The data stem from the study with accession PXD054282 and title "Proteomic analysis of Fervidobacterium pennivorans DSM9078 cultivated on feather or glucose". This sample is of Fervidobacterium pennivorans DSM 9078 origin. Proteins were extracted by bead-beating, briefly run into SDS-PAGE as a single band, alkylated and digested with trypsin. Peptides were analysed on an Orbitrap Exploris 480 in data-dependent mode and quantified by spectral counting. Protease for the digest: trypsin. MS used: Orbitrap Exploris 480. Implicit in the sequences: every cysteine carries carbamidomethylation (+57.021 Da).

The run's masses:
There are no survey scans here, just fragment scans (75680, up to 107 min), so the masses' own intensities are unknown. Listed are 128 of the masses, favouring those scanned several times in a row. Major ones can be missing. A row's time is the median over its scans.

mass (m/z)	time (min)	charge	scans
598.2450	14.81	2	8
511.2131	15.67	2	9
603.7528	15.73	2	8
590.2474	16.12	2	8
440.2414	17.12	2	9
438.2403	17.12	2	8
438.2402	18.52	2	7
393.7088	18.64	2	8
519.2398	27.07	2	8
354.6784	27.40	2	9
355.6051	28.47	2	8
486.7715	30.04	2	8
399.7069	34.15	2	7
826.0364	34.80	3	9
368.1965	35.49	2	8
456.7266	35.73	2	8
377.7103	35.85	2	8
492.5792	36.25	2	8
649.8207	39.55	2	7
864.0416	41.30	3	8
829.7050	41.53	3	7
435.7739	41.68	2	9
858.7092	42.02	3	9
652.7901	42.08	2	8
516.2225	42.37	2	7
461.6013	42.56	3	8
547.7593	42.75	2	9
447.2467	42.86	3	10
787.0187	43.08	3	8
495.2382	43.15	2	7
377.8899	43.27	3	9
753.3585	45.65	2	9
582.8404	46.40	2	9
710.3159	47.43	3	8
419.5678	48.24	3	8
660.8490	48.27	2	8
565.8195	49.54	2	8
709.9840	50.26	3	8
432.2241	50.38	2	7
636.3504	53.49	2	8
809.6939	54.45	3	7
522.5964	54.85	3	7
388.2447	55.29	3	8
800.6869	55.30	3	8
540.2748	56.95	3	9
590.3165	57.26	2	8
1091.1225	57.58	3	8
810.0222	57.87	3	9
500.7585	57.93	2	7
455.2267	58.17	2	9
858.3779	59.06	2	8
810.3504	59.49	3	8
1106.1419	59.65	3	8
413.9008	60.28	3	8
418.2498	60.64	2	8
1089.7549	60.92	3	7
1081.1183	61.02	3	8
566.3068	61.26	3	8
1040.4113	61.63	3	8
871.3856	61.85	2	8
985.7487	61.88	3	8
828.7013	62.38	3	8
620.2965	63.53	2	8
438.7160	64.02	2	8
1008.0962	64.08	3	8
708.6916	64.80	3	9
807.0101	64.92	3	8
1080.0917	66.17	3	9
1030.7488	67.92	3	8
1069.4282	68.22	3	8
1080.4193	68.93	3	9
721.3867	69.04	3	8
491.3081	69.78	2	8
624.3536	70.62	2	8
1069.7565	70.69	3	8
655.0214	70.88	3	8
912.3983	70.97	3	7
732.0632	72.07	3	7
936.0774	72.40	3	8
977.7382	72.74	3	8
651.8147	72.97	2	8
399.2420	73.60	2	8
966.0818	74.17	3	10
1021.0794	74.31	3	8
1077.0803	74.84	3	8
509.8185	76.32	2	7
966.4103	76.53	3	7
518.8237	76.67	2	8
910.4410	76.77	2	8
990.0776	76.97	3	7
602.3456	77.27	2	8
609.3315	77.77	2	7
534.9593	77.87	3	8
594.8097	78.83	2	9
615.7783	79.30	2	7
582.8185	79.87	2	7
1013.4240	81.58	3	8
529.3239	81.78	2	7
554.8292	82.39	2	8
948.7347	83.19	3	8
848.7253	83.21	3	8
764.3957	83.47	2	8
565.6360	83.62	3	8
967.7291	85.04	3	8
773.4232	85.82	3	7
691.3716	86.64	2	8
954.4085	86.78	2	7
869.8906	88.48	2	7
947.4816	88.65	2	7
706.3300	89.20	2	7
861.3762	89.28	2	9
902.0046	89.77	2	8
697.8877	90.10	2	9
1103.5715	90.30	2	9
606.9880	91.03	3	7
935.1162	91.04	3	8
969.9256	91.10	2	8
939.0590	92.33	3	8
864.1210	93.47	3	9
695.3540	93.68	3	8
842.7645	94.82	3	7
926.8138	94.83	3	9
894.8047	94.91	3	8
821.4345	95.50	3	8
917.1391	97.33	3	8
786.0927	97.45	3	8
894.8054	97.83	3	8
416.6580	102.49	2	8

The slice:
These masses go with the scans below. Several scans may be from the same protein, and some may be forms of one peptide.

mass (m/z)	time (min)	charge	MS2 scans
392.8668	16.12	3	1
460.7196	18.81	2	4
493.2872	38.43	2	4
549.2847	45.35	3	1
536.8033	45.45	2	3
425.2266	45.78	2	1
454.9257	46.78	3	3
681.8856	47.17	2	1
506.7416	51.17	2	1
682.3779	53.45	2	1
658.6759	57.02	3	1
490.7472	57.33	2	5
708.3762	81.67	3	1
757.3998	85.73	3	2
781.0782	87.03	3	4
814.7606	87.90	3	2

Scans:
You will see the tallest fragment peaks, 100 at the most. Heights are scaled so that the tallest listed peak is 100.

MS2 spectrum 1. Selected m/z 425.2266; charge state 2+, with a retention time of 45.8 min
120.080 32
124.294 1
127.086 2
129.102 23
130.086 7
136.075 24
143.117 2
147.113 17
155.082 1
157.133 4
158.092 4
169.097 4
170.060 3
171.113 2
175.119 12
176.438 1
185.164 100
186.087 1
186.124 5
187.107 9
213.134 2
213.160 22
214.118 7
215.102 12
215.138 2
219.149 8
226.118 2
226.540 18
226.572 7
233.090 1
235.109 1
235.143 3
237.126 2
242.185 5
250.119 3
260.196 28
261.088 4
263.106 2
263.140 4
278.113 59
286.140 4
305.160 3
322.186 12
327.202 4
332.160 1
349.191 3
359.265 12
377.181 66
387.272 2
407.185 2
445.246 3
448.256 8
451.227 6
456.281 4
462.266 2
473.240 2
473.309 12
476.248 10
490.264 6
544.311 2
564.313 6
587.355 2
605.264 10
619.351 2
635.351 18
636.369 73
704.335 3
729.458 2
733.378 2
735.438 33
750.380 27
Peak identities: 175.119 [y1], 322.186 [y2], 451.227 [y3], 564.313 [y4], 635.351 [y5], 750.380 [y6], 215.102 [b2], 286.140 [b3], 158.092 [y1-NH3], 305.160 [y2-NH3], 187.107 [a2], 120.080 [imm. F]
Matches:
* VDAIEFR (firm)
Protein: Ornithine carbamoyltransferase (argF, H9UC34)

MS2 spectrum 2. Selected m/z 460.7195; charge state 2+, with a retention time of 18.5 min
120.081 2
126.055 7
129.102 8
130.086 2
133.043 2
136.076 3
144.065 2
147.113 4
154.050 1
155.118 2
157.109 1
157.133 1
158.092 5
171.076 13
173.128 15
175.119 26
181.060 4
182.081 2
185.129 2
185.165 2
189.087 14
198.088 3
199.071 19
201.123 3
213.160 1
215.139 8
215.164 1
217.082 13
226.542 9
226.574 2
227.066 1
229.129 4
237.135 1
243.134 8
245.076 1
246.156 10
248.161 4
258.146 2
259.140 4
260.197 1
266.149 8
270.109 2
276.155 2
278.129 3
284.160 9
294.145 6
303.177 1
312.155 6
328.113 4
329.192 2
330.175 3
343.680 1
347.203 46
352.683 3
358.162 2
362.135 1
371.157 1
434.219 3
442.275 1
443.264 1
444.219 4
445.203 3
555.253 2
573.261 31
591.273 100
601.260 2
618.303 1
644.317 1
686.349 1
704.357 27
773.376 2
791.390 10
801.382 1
Peak identities: 175.119 [y1], 246.156 [y2], 347.203 [y3], 591.273 [y5], 704.357 [y6], 352.683 [y6^2], 791.390 [y7], 217.082 [b2], 157.109 [y1-H2O], 158.092 [y1-NH3], 229.129 [y2-NH3], 329.192 [y3-H2O], 330.175 [y3-NH3], 444.219 [y4-H2O], 445.203 [y4-NH3], 573.261 [y5-H2O], 686.349 [y6-H2O], 343.680 [y6-H2O^2], 773.376 [y7-H2O], 199.071 [b2-H2O], 312.155 [b3-H2O], 189.087 [a2], 173.128 [internal-SI-CO], 201.123 [internal-SI], 215.139 [internal-IE-CO], 227.066 [internal-ED-H2O], 243.134 [internal-IE], 245.076 [internal-ED], 358.162 [internal-IED]
Matches:
* ESIEDTAR (firm)
Protein: Ornithine carbamoyltransferase (argF, H9UC34)

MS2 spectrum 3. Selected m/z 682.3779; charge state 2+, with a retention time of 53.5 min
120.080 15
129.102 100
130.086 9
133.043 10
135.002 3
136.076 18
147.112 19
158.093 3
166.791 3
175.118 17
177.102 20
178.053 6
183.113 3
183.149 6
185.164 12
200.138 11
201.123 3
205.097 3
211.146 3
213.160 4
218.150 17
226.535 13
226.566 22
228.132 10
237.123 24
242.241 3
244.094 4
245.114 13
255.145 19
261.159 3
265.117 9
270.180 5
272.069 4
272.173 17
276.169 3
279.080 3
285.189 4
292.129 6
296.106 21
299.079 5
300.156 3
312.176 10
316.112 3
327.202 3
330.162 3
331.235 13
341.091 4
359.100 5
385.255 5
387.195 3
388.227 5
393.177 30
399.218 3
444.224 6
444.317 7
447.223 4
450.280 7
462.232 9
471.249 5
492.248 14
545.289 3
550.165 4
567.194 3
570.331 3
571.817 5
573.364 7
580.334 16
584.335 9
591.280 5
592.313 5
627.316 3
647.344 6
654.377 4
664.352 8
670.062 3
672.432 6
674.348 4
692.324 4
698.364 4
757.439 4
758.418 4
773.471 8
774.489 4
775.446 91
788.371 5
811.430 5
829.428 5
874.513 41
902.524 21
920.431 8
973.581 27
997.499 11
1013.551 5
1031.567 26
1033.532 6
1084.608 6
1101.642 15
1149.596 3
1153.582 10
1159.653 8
Peak identities: 147.112 [y1], 218.150 [y2], 331.235 [y3], 444.317 [y4], 573.364 [y5], 672.432 [y6], 773.471 [y7], 902.524 [y8], 1031.567 [y9], 1159.653 [y10], 580.334 [y10^2], 205.097 [b2], 462.232 [b4], 591.280 [b5], 692.324 [b6], 920.431 [b8], 1033.532 [b9], 129.102 [y1-H2O], 130.086 [y1-NH3], 200.138 [y2-H2O], 201.123 [y2-NH3], 1013.551 [y9-H2O], 571.817 [y10-NH3^2], 444.224 [b4-H2O], 387.195 [b7-H2O^2], 177.102 [a2], 120.080 [imm. F]
Matches:
* GFKQ[+0.9840]ETVEILAK (firm)
Protein: Ornithine carbamoyltransferase (argF, H9UC34)

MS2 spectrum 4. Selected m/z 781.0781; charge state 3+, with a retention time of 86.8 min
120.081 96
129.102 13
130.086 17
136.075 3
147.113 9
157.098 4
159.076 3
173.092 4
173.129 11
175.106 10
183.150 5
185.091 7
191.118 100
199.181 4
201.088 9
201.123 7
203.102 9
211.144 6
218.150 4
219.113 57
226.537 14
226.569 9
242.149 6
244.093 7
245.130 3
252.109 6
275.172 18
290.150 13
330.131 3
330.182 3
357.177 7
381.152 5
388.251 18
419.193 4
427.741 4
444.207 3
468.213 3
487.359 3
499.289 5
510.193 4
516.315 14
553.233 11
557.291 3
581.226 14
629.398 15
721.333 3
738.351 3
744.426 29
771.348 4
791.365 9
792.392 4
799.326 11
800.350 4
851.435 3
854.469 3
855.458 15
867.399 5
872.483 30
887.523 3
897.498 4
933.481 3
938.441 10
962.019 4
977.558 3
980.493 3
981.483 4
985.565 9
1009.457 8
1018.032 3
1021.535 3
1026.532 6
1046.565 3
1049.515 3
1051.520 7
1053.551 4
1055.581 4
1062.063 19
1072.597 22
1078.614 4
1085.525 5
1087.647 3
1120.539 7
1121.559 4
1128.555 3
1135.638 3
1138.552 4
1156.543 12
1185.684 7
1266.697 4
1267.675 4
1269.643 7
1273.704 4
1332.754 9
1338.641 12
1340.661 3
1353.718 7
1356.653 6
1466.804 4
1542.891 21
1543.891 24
Peak identities: 147.113 [y1], 218.150 [y2], 275.172 [y3], 388.251 [y4], 516.315 [y5], 629.398 [y6], 744.426 [y7], 872.483 [y8], 985.565 [y9], 1072.597 [y10], 1185.684 [y11], 1332.754 [y12], 1542.891 [y14], 897.498 [y17^2], 962.019 [y18^2], 1026.532 [y19^2], 1062.063 [y20^2], 219.113 [b2], 290.150 [b3], 419.193 [b4], 799.326 [b8], 1156.543 [b11], 1356.653 [b13], 129.102 [y1-H2O], 130.086 [y1-NH3], 201.123 [y2-NH3], 499.289 [y5-NH3], 854.469 [y8-H2O], 855.458 [y8-NH3], 427.741 [y8-H2O^2], 1055.581 [y10-NH3], 1018.032 [y19-NH3^2], 1338.641 [b13-H2O], 191.118 [a2], 173.092 [internal-AE-CO], 183.150 [internal-PI-CO], 201.088 [internal-AE], 211.144 [internal-PI], 242.149 [internal-IQ], 244.093 [internal-QD], 252.109 [internal-GGH], 330.131 [internal-AEE], 357.177 [internal-IQD], 381.152 [internal-EGGH], 444.207 [internal-SIQD], 120.081 [imm. F], 1543.891 [y14 M+1]
Matches:
* AFAEEGGHPIFLSIQDIQLGAK (firm)
Protein: Ornithine carbamoyltransferase (argF, H9UC34)

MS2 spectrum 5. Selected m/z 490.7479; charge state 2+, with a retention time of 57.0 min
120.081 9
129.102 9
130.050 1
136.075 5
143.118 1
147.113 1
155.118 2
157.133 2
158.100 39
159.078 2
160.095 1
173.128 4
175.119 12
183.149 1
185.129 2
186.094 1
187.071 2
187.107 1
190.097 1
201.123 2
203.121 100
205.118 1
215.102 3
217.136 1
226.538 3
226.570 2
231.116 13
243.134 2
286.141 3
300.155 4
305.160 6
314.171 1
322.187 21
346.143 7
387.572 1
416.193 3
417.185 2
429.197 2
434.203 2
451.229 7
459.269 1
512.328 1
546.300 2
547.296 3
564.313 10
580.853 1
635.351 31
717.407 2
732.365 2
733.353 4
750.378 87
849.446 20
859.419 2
Against scan 1, this peptide measures about 131.04 Da heavier. The peaks in common include scan 1's y1, y2, y3, y4, y5 and y6. Moved by the same mass: that scan's b2 to 346.143 (b3 here).
Peak identities: 175.119 [y1], 322.187 [y2], 451.229 [y3], 564.313 [y4], 635.351 [y5], 750.378 [y6], 849.446 [y7], 231.116 [b2], 346.143 [b3], 305.160 [y2-NH3], 434.203 [y3-NH3], 546.300 [y4-H2O], 732.365 [y6-H2O], 733.353 [y6-NH3], 203.121 [a2], 157.133 [internal-AI-CO], 159.078 [internal-DA-CO], 185.129 [internal-AI], 187.071 [internal-DA], 187.107 [internal-VD-CO], 215.102 [internal-VD], 243.134 [internal-IE], 286.141 [internal-VDA], 300.155 [internal-DAI], 314.171 [internal-AIE], 429.197 [internal-DAIE], 120.081 [imm. F]
Matches:
* MVDAIEFR (firm)
Protein: Ornithine carbamoyltransferase (argF, H9UC34)

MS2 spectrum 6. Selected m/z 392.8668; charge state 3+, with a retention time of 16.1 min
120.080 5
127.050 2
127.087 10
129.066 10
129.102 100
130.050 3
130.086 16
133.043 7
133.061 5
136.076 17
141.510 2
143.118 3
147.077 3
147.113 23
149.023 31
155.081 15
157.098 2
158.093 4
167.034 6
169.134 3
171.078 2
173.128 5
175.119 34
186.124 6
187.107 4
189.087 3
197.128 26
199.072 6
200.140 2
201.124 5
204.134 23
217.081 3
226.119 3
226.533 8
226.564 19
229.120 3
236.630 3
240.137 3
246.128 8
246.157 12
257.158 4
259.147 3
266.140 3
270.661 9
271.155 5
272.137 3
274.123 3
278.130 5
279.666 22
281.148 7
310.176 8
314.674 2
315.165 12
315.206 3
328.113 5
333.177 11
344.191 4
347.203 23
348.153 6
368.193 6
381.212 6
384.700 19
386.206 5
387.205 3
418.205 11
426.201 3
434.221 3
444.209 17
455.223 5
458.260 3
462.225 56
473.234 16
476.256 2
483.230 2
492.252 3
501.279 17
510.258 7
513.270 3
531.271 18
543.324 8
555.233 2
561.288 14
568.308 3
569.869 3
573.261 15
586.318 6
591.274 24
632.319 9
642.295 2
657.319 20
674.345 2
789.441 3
Relative to scan 2, this peptide measures about 256.15 Da heavier. Recurring here: that scan's y1, y2, y3 and y5. Moved by the same mass: that scan's b2 to 473.234 (b5 here).
Peak identities: 175.119 [y1], 246.157 [y2], 347.203 [y3], 462.225 [y4], 591.274 [y5], 129.066 [b2], 257.158 [b3], 386.206 [b4], 473.234 [b5], 586.318 [b6], 158.093 [y1-NH3], 573.261 [y5-H2O], 240.137 [b3-NH3], 120.080 [b3-H2O^2], 368.193 [b4-H2O], 455.223 [b5-H2O], 568.308 [b6-H2O], 458.260 [internal-KESI]
Matches:
* GAKESIEDTAR (firm)
Protein: Ornithine carbamoyltransferase (argF, H9UC34)

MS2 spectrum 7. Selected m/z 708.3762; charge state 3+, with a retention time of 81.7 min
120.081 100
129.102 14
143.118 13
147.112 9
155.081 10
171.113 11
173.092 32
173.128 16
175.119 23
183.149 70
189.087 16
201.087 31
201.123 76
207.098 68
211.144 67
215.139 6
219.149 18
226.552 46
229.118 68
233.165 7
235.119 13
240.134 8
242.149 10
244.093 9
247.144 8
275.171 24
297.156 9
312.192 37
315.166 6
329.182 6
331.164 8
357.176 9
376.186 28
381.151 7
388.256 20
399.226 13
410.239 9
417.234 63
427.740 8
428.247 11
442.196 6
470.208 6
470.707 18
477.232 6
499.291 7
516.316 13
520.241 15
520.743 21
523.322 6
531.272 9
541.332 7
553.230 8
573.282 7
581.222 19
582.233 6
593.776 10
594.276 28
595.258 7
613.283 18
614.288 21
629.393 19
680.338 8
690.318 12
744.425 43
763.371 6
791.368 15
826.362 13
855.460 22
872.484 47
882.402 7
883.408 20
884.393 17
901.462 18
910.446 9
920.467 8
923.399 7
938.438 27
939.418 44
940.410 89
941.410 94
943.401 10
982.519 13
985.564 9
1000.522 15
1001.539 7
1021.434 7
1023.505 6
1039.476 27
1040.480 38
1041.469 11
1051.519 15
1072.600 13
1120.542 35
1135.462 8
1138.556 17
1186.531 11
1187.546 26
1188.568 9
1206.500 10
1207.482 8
Relative to scan 4, this peptide measures about 218.11 Da lighter. The peaks in common include scan 4's y3, y4, y5, y6, y7, y8, y9 and y10. Shifted by that mass: that scan's b4 to 201.087 (b2 here), b11 to 938.438 (b9 here), b13 to 1138.556 (b11 here).
Peak identities: 147.112 [y1], 275.171 [y3], 388.256 [y4], 516.316 [y5], 629.393 [y6], 744.425 [y7], 872.484 [y8], 985.564 [y9], 1072.600 [y10], 201.087 [b2], 791.368 [b8], 938.438 [b9], 1051.519 [b10], 1138.556 [b11], 129.102 [y1-H2O], 201.123 [y2-NH3], 499.291 [y5-NH3], 855.460 [y8-NH3], 427.740 [y8-H2O^2], 1120.542 [b11-H2O], 173.092 [a2], 763.371 [a8], 910.446 [a9], 242.149 [internal-LGA], 244.093 [internal-EGG], 329.182 [internal-SIQ], 357.176 [internal-IQD], 381.151 [internal-EGGH], 120.081 [imm. F]
Matches:
* AEEGGHPIFLSIQDIQLGAK (firm)
Protein: Ornithine carbamoyltransferase (argF, H9UC34)

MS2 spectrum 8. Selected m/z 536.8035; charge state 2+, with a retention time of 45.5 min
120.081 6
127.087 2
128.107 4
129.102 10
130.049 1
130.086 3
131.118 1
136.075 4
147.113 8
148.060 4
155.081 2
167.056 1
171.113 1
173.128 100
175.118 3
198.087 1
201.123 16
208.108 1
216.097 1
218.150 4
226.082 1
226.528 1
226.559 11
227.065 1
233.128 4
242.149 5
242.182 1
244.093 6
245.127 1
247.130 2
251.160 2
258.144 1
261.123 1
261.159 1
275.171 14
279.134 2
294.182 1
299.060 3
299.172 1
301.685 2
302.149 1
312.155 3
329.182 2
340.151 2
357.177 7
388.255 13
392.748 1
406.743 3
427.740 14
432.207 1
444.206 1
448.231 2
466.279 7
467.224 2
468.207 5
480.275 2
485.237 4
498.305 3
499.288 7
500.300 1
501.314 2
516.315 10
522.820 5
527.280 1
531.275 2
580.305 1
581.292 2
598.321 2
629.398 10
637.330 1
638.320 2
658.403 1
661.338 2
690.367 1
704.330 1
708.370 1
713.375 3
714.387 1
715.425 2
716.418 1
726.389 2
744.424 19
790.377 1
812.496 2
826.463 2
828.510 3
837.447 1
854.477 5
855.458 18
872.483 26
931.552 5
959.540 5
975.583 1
Relative to scan 7, the neutral mass is about 1050.51 Da lighter. Recurring here: that scan's y1, y3, y4, y5, y6, y7 and y8.
Peak identities: 147.113 [y1], 218.150 [y2], 275.171 [y3], 388.255 [y4], 516.315 [y5], 629.398 [y6], 744.424 [y7], 872.483 [y8], 201.123 [b2], 329.182 [b3], 444.206 [b4], 855.458 [b8], 129.102 [y1-H2O], 130.086 [y1-NH3], 258.144 [y3-NH3], 499.288 [y5-NH3], 854.477 [y8-H2O], 427.740 [y8-H2O^2], 312.155 [b3-NH3], 837.447 [b8-H2O], 173.128 [a2], 171.113 [internal-LG], 216.097 [internal-QD-CO], 242.149 [internal-IQ], 244.093 [internal-QD], 299.172 [internal-QLG], 357.177 [internal-IQD], 485.237 [internal-QDIQ]
Matches:
* SIQDIQLGAK (firm)
Protein: Ornithine carbamoyltransferase (argF, H9UC34)

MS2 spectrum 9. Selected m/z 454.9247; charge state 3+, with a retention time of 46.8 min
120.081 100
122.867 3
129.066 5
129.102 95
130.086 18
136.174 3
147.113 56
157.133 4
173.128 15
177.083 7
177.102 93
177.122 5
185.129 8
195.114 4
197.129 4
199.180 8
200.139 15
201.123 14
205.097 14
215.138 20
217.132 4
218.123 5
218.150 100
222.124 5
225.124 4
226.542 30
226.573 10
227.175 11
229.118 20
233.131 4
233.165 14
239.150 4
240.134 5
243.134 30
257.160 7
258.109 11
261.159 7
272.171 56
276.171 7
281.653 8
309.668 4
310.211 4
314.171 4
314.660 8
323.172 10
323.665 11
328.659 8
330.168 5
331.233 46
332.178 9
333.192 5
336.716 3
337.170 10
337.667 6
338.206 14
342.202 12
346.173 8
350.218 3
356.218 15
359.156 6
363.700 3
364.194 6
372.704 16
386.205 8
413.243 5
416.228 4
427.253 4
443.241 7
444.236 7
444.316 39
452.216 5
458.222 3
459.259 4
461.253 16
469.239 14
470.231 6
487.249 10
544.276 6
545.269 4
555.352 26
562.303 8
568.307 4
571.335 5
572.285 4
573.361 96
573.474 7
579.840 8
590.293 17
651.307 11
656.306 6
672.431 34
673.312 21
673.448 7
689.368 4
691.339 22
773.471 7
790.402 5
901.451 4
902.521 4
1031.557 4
Against scan 3, this peptide measures about 0.99 Da lighter. Shared peaks include scan 3's y1, y2, y3, y4, y5, y6, y7 and y8. Shifted by that mass, divided by the ion's charge: scan 3's b4 to 461.253, b5 to 590.293, b6 to 691.339, y10^2 to 579.840.
Peak identities: 147.113 [y1], 218.150 [y2], 331.233 [y3], 444.316 [y4], 573.361 [y5], 672.431 [y6], 336.716 [y6^2], 773.471 [y7], 902.521 [y8], 579.840 [y10^2], 205.097 [b2], 333.192 [b3], 461.253 [b4], 590.293 [b5], 691.339 [b6], 346.173 [b6^2], 790.402 [b7], 129.102 [y1-H2O], 130.086 [y1-NH3], 200.139 [y2-H2O], 201.123 [y2-NH3], 555.352 [y5-H2O], 443.241 [b4-H2O], 222.124 [b4-H2O^2], 572.285 [b5-H2O], 337.170 [b6-H2O^2], 901.451 [b8-H2O], 177.102 [a2], 157.133 [internal-LA-CO], 185.129 [internal-LA], 199.180 [internal-IL-CO], 215.138 [internal-EI-CO], 225.124 [internal-EI-H2O], 227.175 [internal-IL], 229.118 [internal-VE], 243.134 [internal-EI], 257.160 [internal-KQ], 258.109 [internal-QE], 276.171 [internal-FK], 330.168 [internal-ETV], 338.206 [internal-EIL-H2O], 342.202 [internal-VEI], 356.218 [internal-EIL], 359.156 [internal-QET], 386.205 [internal-KQE], 427.253 [internal-EILA], 458.222 [internal-QETV], 487.249 [internal-KQET], 120.081 [imm. F]
Matches:
* GFKQETVEILAK (firm)
Protein: Ornithine carbamoyltransferase (argF, H9UC34)

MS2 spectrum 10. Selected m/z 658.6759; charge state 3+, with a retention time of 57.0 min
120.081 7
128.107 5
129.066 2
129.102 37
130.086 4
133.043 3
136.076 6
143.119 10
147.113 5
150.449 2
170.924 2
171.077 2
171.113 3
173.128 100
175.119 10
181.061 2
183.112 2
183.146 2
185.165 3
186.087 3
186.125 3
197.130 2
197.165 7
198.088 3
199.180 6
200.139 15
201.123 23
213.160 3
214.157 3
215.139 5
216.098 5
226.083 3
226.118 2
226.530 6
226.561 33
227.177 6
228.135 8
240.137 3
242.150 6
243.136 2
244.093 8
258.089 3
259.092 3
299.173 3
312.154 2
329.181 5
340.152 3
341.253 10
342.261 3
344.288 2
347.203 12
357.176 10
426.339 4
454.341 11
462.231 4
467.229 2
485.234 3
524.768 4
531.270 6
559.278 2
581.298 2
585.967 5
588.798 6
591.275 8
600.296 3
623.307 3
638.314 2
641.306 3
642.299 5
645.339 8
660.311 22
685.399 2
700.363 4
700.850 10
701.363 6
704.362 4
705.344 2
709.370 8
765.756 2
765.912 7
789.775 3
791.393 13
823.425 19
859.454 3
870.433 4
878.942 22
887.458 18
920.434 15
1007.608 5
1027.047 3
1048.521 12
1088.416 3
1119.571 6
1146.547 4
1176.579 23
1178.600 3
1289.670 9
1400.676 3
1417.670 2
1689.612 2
Relative to scan 6, the neutral mass is about 797.43 Da heavier. Recurring here: scan 6's y1, y3, y4 and y5.
Peak identities: 175.119 [y1], 347.203 [y3], 462.231 [y4], 591.275 [y5], 704.362 [y6], 791.393 [y7], 920.434 [y8], 1048.521 [y9], 524.768 [y9^2], 1119.571 [y10], 1176.579 [y11], 588.798 [y11^2], 1289.670 [y12], 645.339 [y12^2], 709.370 [y13^2], 765.912 [y14^2], 823.425 [y15^2], 887.458 [y16^2], 201.123 [b2], 329.181 [b3], 700.363 [y13-H2O^2], 700.850 [y13-NH3^2], 878.942 [y16-NH3^2], 183.112 [b2-H2O], 312.154 [b3-NH3], 173.128 [a2], 129.066 [internal-GA], 143.119 [internal-LG-CO], 171.113 [internal-LG], 200.139 [internal-AK], 214.157 [internal-IQ-CO], 215.139 [internal-IE-CO], 216.098 [internal-QD-CO], 242.150 [internal-IQ], 243.136 [internal-IE], 244.093 [internal-QD], 299.173 [internal-QLG], 357.176 [internal-IQD], 485.234 [internal-QDIQ]
Matches:
* SIQDIQLGAKESIEDTAR (firm)
Protein: Ornithine carbamoyltransferase (argF, H9UC34)

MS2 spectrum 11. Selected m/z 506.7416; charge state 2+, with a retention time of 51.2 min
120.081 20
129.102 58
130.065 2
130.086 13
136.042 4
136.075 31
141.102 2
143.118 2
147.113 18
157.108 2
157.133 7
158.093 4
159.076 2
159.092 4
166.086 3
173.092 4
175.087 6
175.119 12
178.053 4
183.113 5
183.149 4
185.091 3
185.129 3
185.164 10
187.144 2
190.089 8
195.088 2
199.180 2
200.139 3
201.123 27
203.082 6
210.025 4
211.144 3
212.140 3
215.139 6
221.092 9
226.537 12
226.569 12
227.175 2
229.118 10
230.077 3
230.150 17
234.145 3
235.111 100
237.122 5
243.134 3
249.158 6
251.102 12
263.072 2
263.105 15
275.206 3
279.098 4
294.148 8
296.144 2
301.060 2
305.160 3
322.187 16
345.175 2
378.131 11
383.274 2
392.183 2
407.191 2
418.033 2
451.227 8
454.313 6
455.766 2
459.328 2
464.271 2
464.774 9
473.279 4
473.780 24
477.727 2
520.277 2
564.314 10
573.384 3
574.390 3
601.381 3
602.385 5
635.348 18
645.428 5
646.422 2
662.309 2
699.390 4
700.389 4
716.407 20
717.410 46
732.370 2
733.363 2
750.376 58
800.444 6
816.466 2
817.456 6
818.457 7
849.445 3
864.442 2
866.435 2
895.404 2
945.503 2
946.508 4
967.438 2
Against scan 5, this peptide measures about 31.99 Da heavier. The peaks in common include scan 5's y1, y2, y3, y4, y5, y6 and y7. Shifted by that mass: that scan's b2 to 263.105, b3 to 378.131.
Peak identities: 175.119 [y1], 322.187 [y2], 451.227 [y3], 564.314 [y4], 635.348 [y5], 750.376 [y6], 849.445 [y7], 263.105 [b2], 378.131 [b3], 157.108 [y1-H2O], 158.093 [y1-NH3], 305.160 [y2-NH3], 732.370 [y6-H2O], 136.042 [a1], 235.111 [a2], 120.081 [imm. F]
Matches:
* M[+31.9898]VDAIEFR (good)
Protein: Ornithine carbamoyltransferase (argF, H9UC34)

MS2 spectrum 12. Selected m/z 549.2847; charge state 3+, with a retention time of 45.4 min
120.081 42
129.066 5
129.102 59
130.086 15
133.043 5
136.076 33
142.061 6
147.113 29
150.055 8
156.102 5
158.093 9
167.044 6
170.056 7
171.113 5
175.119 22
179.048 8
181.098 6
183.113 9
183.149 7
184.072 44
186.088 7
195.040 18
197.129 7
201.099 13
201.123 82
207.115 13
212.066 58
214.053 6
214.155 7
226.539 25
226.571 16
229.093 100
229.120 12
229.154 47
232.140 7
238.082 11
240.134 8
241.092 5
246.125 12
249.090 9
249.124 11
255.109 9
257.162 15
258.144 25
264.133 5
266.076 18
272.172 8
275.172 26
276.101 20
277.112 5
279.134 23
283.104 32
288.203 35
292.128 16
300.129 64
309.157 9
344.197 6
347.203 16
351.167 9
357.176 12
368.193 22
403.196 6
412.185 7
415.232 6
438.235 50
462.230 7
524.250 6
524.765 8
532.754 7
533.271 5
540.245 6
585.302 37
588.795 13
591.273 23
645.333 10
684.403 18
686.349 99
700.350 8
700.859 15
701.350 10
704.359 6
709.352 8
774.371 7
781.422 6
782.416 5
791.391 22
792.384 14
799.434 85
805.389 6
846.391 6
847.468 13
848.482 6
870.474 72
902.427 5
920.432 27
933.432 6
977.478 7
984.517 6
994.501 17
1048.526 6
Against scan 10, the neutral mass is about 328.17 Da lighter. Recurring here: scan 10's y5, y6, y7, y8, y9, y9^2, y11^2 and y12^2.
Peak identities: 175.119 [y1], 347.203 [y3], 462.230 [y4], 591.273 [y5], 704.359 [y6], 791.391 [y7], 920.432 [y8], 1048.526 [y9], 524.765 [y9^2], 588.795 [y11^2], 645.333 [y12^2], 229.120 [b2], 357.176 [b3], 158.093 [y1-NH3], 686.349 [y6-H2O], 902.427 [y8-H2O], 201.123 [a2], 257.162 [internal-GAK]
Matches:
* DIQLGAKESIEDTAR (firm)
Protein: Ornithine carbamoyltransferase (argF, H9UC34)

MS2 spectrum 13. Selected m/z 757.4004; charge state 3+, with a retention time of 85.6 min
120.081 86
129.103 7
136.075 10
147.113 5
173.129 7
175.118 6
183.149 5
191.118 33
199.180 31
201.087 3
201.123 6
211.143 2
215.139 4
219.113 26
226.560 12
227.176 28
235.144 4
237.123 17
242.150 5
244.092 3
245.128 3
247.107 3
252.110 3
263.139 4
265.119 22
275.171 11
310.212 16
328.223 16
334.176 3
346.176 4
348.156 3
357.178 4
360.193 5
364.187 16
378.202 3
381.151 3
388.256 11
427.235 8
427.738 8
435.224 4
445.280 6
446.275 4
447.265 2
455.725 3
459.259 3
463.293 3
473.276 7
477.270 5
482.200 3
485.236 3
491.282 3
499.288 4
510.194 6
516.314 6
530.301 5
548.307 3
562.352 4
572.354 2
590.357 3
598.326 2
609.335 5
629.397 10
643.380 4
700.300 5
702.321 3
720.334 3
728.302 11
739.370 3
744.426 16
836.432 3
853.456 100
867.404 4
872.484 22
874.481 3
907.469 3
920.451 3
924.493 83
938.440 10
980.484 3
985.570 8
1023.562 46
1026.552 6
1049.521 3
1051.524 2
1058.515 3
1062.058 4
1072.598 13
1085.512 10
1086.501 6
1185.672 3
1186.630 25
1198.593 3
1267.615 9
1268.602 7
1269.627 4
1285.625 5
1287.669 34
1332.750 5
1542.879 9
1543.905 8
Relative to scan 4, this peptide measures about 71.03 Da lighter. The peaks in common include scan 4's y8, y9, y10, y11, y12, y14, y19^2 and y20^2. Shifted by that mass: that scan's b3 to 219.113 (b2 here), b4 to 348.156 (b3 here), b8 to 728.302 (b7 here), b11 to 1085.512 (b10 here), b13 to 1285.625 (b12 here).
Peak identities: 147.113 [y1], 275.171 [y3], 388.256 [y4], 516.314 [y5], 629.397 [y6], 744.426 [y7], 872.484 [y8], 985.570 [y9], 1072.598 [y10], 1185.672 [y11], 1332.750 [y12], 1542.879 [y14], 1026.552 [y19^2], 1062.058 [y20^2], 219.113 [b2], 348.156 [b3], 728.302 [b7], 938.440 [b9], 1085.512 [b10], 1198.593 [b11], 1285.625 [b12], 129.103 [y1-H2O], 201.123 [y2-NH3], 499.288 [y5-NH3], 427.738 [y8-H2O^2], 1267.615 [b12-H2O], 191.118 [a2], 700.300 [a7], 242.150 [internal-LGA], 244.092 [internal-EGG], 252.110 [internal-GGH], 357.178 [internal-IQD], 381.151 [internal-EGGH], 485.236 [internal-QDIQ], 120.081 [imm. F]
Matches:
* FAEEGGHPIFLSIQDIQLGAK (firm)
Protein: Ornithine carbamoyltransferase (argF, H9UC34)

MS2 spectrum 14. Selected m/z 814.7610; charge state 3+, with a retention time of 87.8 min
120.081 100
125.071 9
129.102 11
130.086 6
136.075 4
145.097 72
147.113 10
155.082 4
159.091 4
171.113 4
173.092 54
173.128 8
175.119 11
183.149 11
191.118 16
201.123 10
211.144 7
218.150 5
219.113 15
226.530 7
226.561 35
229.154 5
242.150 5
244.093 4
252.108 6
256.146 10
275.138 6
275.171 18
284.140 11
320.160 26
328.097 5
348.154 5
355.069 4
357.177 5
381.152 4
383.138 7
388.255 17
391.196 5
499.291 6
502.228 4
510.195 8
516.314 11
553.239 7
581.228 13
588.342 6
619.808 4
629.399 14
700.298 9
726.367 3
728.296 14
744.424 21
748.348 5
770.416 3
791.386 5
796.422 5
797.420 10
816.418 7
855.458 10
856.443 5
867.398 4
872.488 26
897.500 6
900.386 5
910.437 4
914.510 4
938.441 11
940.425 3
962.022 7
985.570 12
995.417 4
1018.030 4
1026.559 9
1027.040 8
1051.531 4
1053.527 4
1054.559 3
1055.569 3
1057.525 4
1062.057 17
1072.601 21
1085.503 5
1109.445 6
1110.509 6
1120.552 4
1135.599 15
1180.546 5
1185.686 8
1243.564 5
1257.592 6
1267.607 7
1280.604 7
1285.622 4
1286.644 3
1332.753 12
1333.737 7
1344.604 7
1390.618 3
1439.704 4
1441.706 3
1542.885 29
Relative to scan 4, the neutral mass is about 101.05 Da heavier. Shared peaks include that scan's y9, y10, y11, y12, y14, y17^2, y18^2 and y20^2. Shifted by that mass: that scan's b2 to 320.160 (b3 here), b3 to 391.196 (b4 here), b8 to 900.386 (b9 here), b11 to 1257.592 (b12 here).
Peak identities: 147.113 [y1], 218.150 [y2], 275.171 [y3], 388.255 [y4], 516.314 [y5], 629.399 [y6], 744.424 [y7], 872.488 [y8], 985.570 [y9], 1072.601 [y10], 1185.686 [y11], 1332.753 [y12], 1542.885 [y14], 897.500 [y17^2], 962.022 [y18^2], 1062.057 [y20^2], 1135.599 [y21^2], 173.092 [b2], 320.160 [b3], 391.196 [b4], 900.386 [b9], 1257.592 [b12], 129.102 [y1-H2O], 130.086 [y1-NH3], 201.123 [y2-NH3], 499.291 [y5-NH3], 855.458 [y8-NH3], 1055.569 [y10-NH3], 1018.030 [y19-NH3^2], 155.082 [b2-H2O], 502.228 [b5-H2O], 1439.704 [b14-H2O], 145.097 [a2], 171.113 [internal-LG], 183.149 [internal-PI-CO], 191.118 [internal-AF-CO], 211.144 [internal-PI], 219.113 [internal-AF], 242.150 [internal-IQ], 244.093 [internal-QD], 252.108 [internal-GGH], 348.154 [internal-FAE], 357.177 [internal-IQD], 381.152 [internal-EGGH], 120.081 [imm. F]
Matches:
* TAFAEEGGHPIFLSIQDIQLGAK (firm)
Protein: Ornithine carbamoyltransferase (argF, H9UC34)

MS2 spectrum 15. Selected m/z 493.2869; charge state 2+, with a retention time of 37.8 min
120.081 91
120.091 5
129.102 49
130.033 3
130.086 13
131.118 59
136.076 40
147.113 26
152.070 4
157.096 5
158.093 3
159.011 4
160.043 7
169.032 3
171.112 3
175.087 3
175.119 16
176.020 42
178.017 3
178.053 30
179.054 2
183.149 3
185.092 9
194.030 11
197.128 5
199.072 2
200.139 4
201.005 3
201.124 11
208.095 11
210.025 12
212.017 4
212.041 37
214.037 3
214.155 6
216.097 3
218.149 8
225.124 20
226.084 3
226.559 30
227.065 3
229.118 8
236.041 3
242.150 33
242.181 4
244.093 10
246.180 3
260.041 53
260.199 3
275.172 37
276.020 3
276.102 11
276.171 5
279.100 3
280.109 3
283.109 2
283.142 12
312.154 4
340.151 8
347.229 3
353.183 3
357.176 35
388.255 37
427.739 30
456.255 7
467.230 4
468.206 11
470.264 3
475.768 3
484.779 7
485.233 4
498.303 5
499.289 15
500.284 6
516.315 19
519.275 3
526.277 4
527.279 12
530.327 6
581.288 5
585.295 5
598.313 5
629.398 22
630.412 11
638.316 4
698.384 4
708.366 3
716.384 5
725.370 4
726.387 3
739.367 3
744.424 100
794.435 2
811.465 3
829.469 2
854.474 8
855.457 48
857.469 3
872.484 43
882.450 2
Relative to scan 8, this peptide measures about 87.03 Da lighter. The peaks in common include that scan's y1, y2, y3, y4, y5, y6, y7 and y8. Shifted by that mass: that scan's b3 to 242.150 (b2 here), b4 to 357.176 (b3 here).
Peak identities: 147.113 [y1], 218.149 [y2], 275.172 [y3], 388.255 [y4], 516.315 [y5], 629.398 [y6], 744.424 [y7], 872.484 [y8], 242.150 [b2], 357.176 [b3], 470.264 [b4], 598.313 [b5], 129.102 [y1-H2O], 130.086 [y1-NH3], 200.139 [y2-H2O], 201.124 [y2-NH3], 499.289 [y5-NH3], 854.474 [y8-H2O], 855.457 [y8-NH3], 427.739 [y8-H2O^2], 225.124 [b2-NH3], 340.151 [b3-NH3], 581.288 [b5-NH3], 214.155 [a2], 484.779 [precursor-NH3^2], 171.112 [internal-LG], 216.097 [internal-QD-CO], 229.118 [internal-DI], 244.093 [internal-QD], 485.233 [internal-QDIQ]
Matches:
* IQDIQLGAK (firm)
Protein: Ornithine carbamoyltransferase (argF, H9UC34)

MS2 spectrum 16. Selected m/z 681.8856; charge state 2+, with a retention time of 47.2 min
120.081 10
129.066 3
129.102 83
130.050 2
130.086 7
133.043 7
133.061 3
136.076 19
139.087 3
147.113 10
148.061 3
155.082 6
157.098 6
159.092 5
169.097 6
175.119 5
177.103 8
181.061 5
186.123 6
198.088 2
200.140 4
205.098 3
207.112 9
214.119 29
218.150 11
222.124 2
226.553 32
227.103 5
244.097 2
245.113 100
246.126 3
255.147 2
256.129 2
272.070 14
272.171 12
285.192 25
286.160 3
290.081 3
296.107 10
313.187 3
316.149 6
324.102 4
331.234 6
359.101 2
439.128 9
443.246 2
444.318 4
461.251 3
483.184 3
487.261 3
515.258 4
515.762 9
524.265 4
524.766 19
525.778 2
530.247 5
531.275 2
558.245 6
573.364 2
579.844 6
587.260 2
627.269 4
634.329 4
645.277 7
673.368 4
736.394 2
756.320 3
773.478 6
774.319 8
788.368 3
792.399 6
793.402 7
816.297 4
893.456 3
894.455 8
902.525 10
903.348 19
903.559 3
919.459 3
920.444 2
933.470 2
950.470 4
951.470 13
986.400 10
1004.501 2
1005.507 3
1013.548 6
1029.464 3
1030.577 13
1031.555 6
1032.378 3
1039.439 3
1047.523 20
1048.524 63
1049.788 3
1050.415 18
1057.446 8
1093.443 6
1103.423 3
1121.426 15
Same neutral mass as scan 9, in a different charge state and at about the same time. Shared peaks include scan 9's y1, y2, y3, y4, y5, y7, y8 and y10^2.
Peak identities: 147.113 [y1], 218.150 [y2], 331.234 [y3], 444.318 [y4], 573.364 [y5], 773.478 [y7], 902.525 [y8], 1030.577 [y9], 579.844 [y10^2], 205.098 [b2], 461.251 [b4], 919.459 [b8], 129.102 [y1-H2O], 130.086 [y1-NH3], 200.140 [y2-H2O], 1013.548 [y9-NH3], 443.246 [b4-H2O], 177.103 [a2], 673.368 [precursor-NH3^2], 120.081 [imm. F]
Matches:
* GFKQETVEILAK (good)
Protein: Ornithine carbamoyltransferase (argF, H9UC34)
Likely interfering peptide: VGGVPGTGTFTNPR (2+, m/z 680.35): 157.098 [b2], 175.119 [y1], 214.119 [b3], 272.171 [y2], 313.187 [b4], 487.261 [y4], 634.329 [y5], 792.399 [y7], 950.470 [y9], 1047.523 [y10]

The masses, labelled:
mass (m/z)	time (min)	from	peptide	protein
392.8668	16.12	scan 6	GAKESIEDTAR	argF
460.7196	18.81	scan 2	ESIEDTAR	argF
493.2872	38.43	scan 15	IQDIQLGAK	argF
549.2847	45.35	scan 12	DIQLGAKESIEDTAR	argF
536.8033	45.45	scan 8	SIQDIQLGAK	argF
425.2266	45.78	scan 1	VDAIEFR	argF
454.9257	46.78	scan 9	GFKQETVEILAK	argF
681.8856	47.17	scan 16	GFKQETVEILAK	argF
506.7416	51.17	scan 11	M[+31.9898]VDAIEFR	argF
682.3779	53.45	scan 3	GFKQ[+0.9840]ETVEILAK	argF
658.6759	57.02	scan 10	SIQDIQLGAKESIEDTAR	argF
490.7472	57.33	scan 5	MVDAIEFR	argF
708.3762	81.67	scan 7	AEEGGHPIFLSIQDIQLGAK	argF
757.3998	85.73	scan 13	FAEEGGHPIFLSIQDIQLGAK	argF
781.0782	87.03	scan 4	AFAEEGGHPIFLSIQDIQLGAK	argF
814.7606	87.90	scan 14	TAFAEEGGHPIFLSIQDIQLGAK	argF

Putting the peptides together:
- Scans 1, 2, 3, 4, 5, 6, 7, 8, 9, 10, 11, 12, 13, 14, 15 and 16: 13 peptides of Ornithine carbamoyltransferase (argF, H9UC34). These scans cover residues 66-96 and 101-120 of its 313 residues.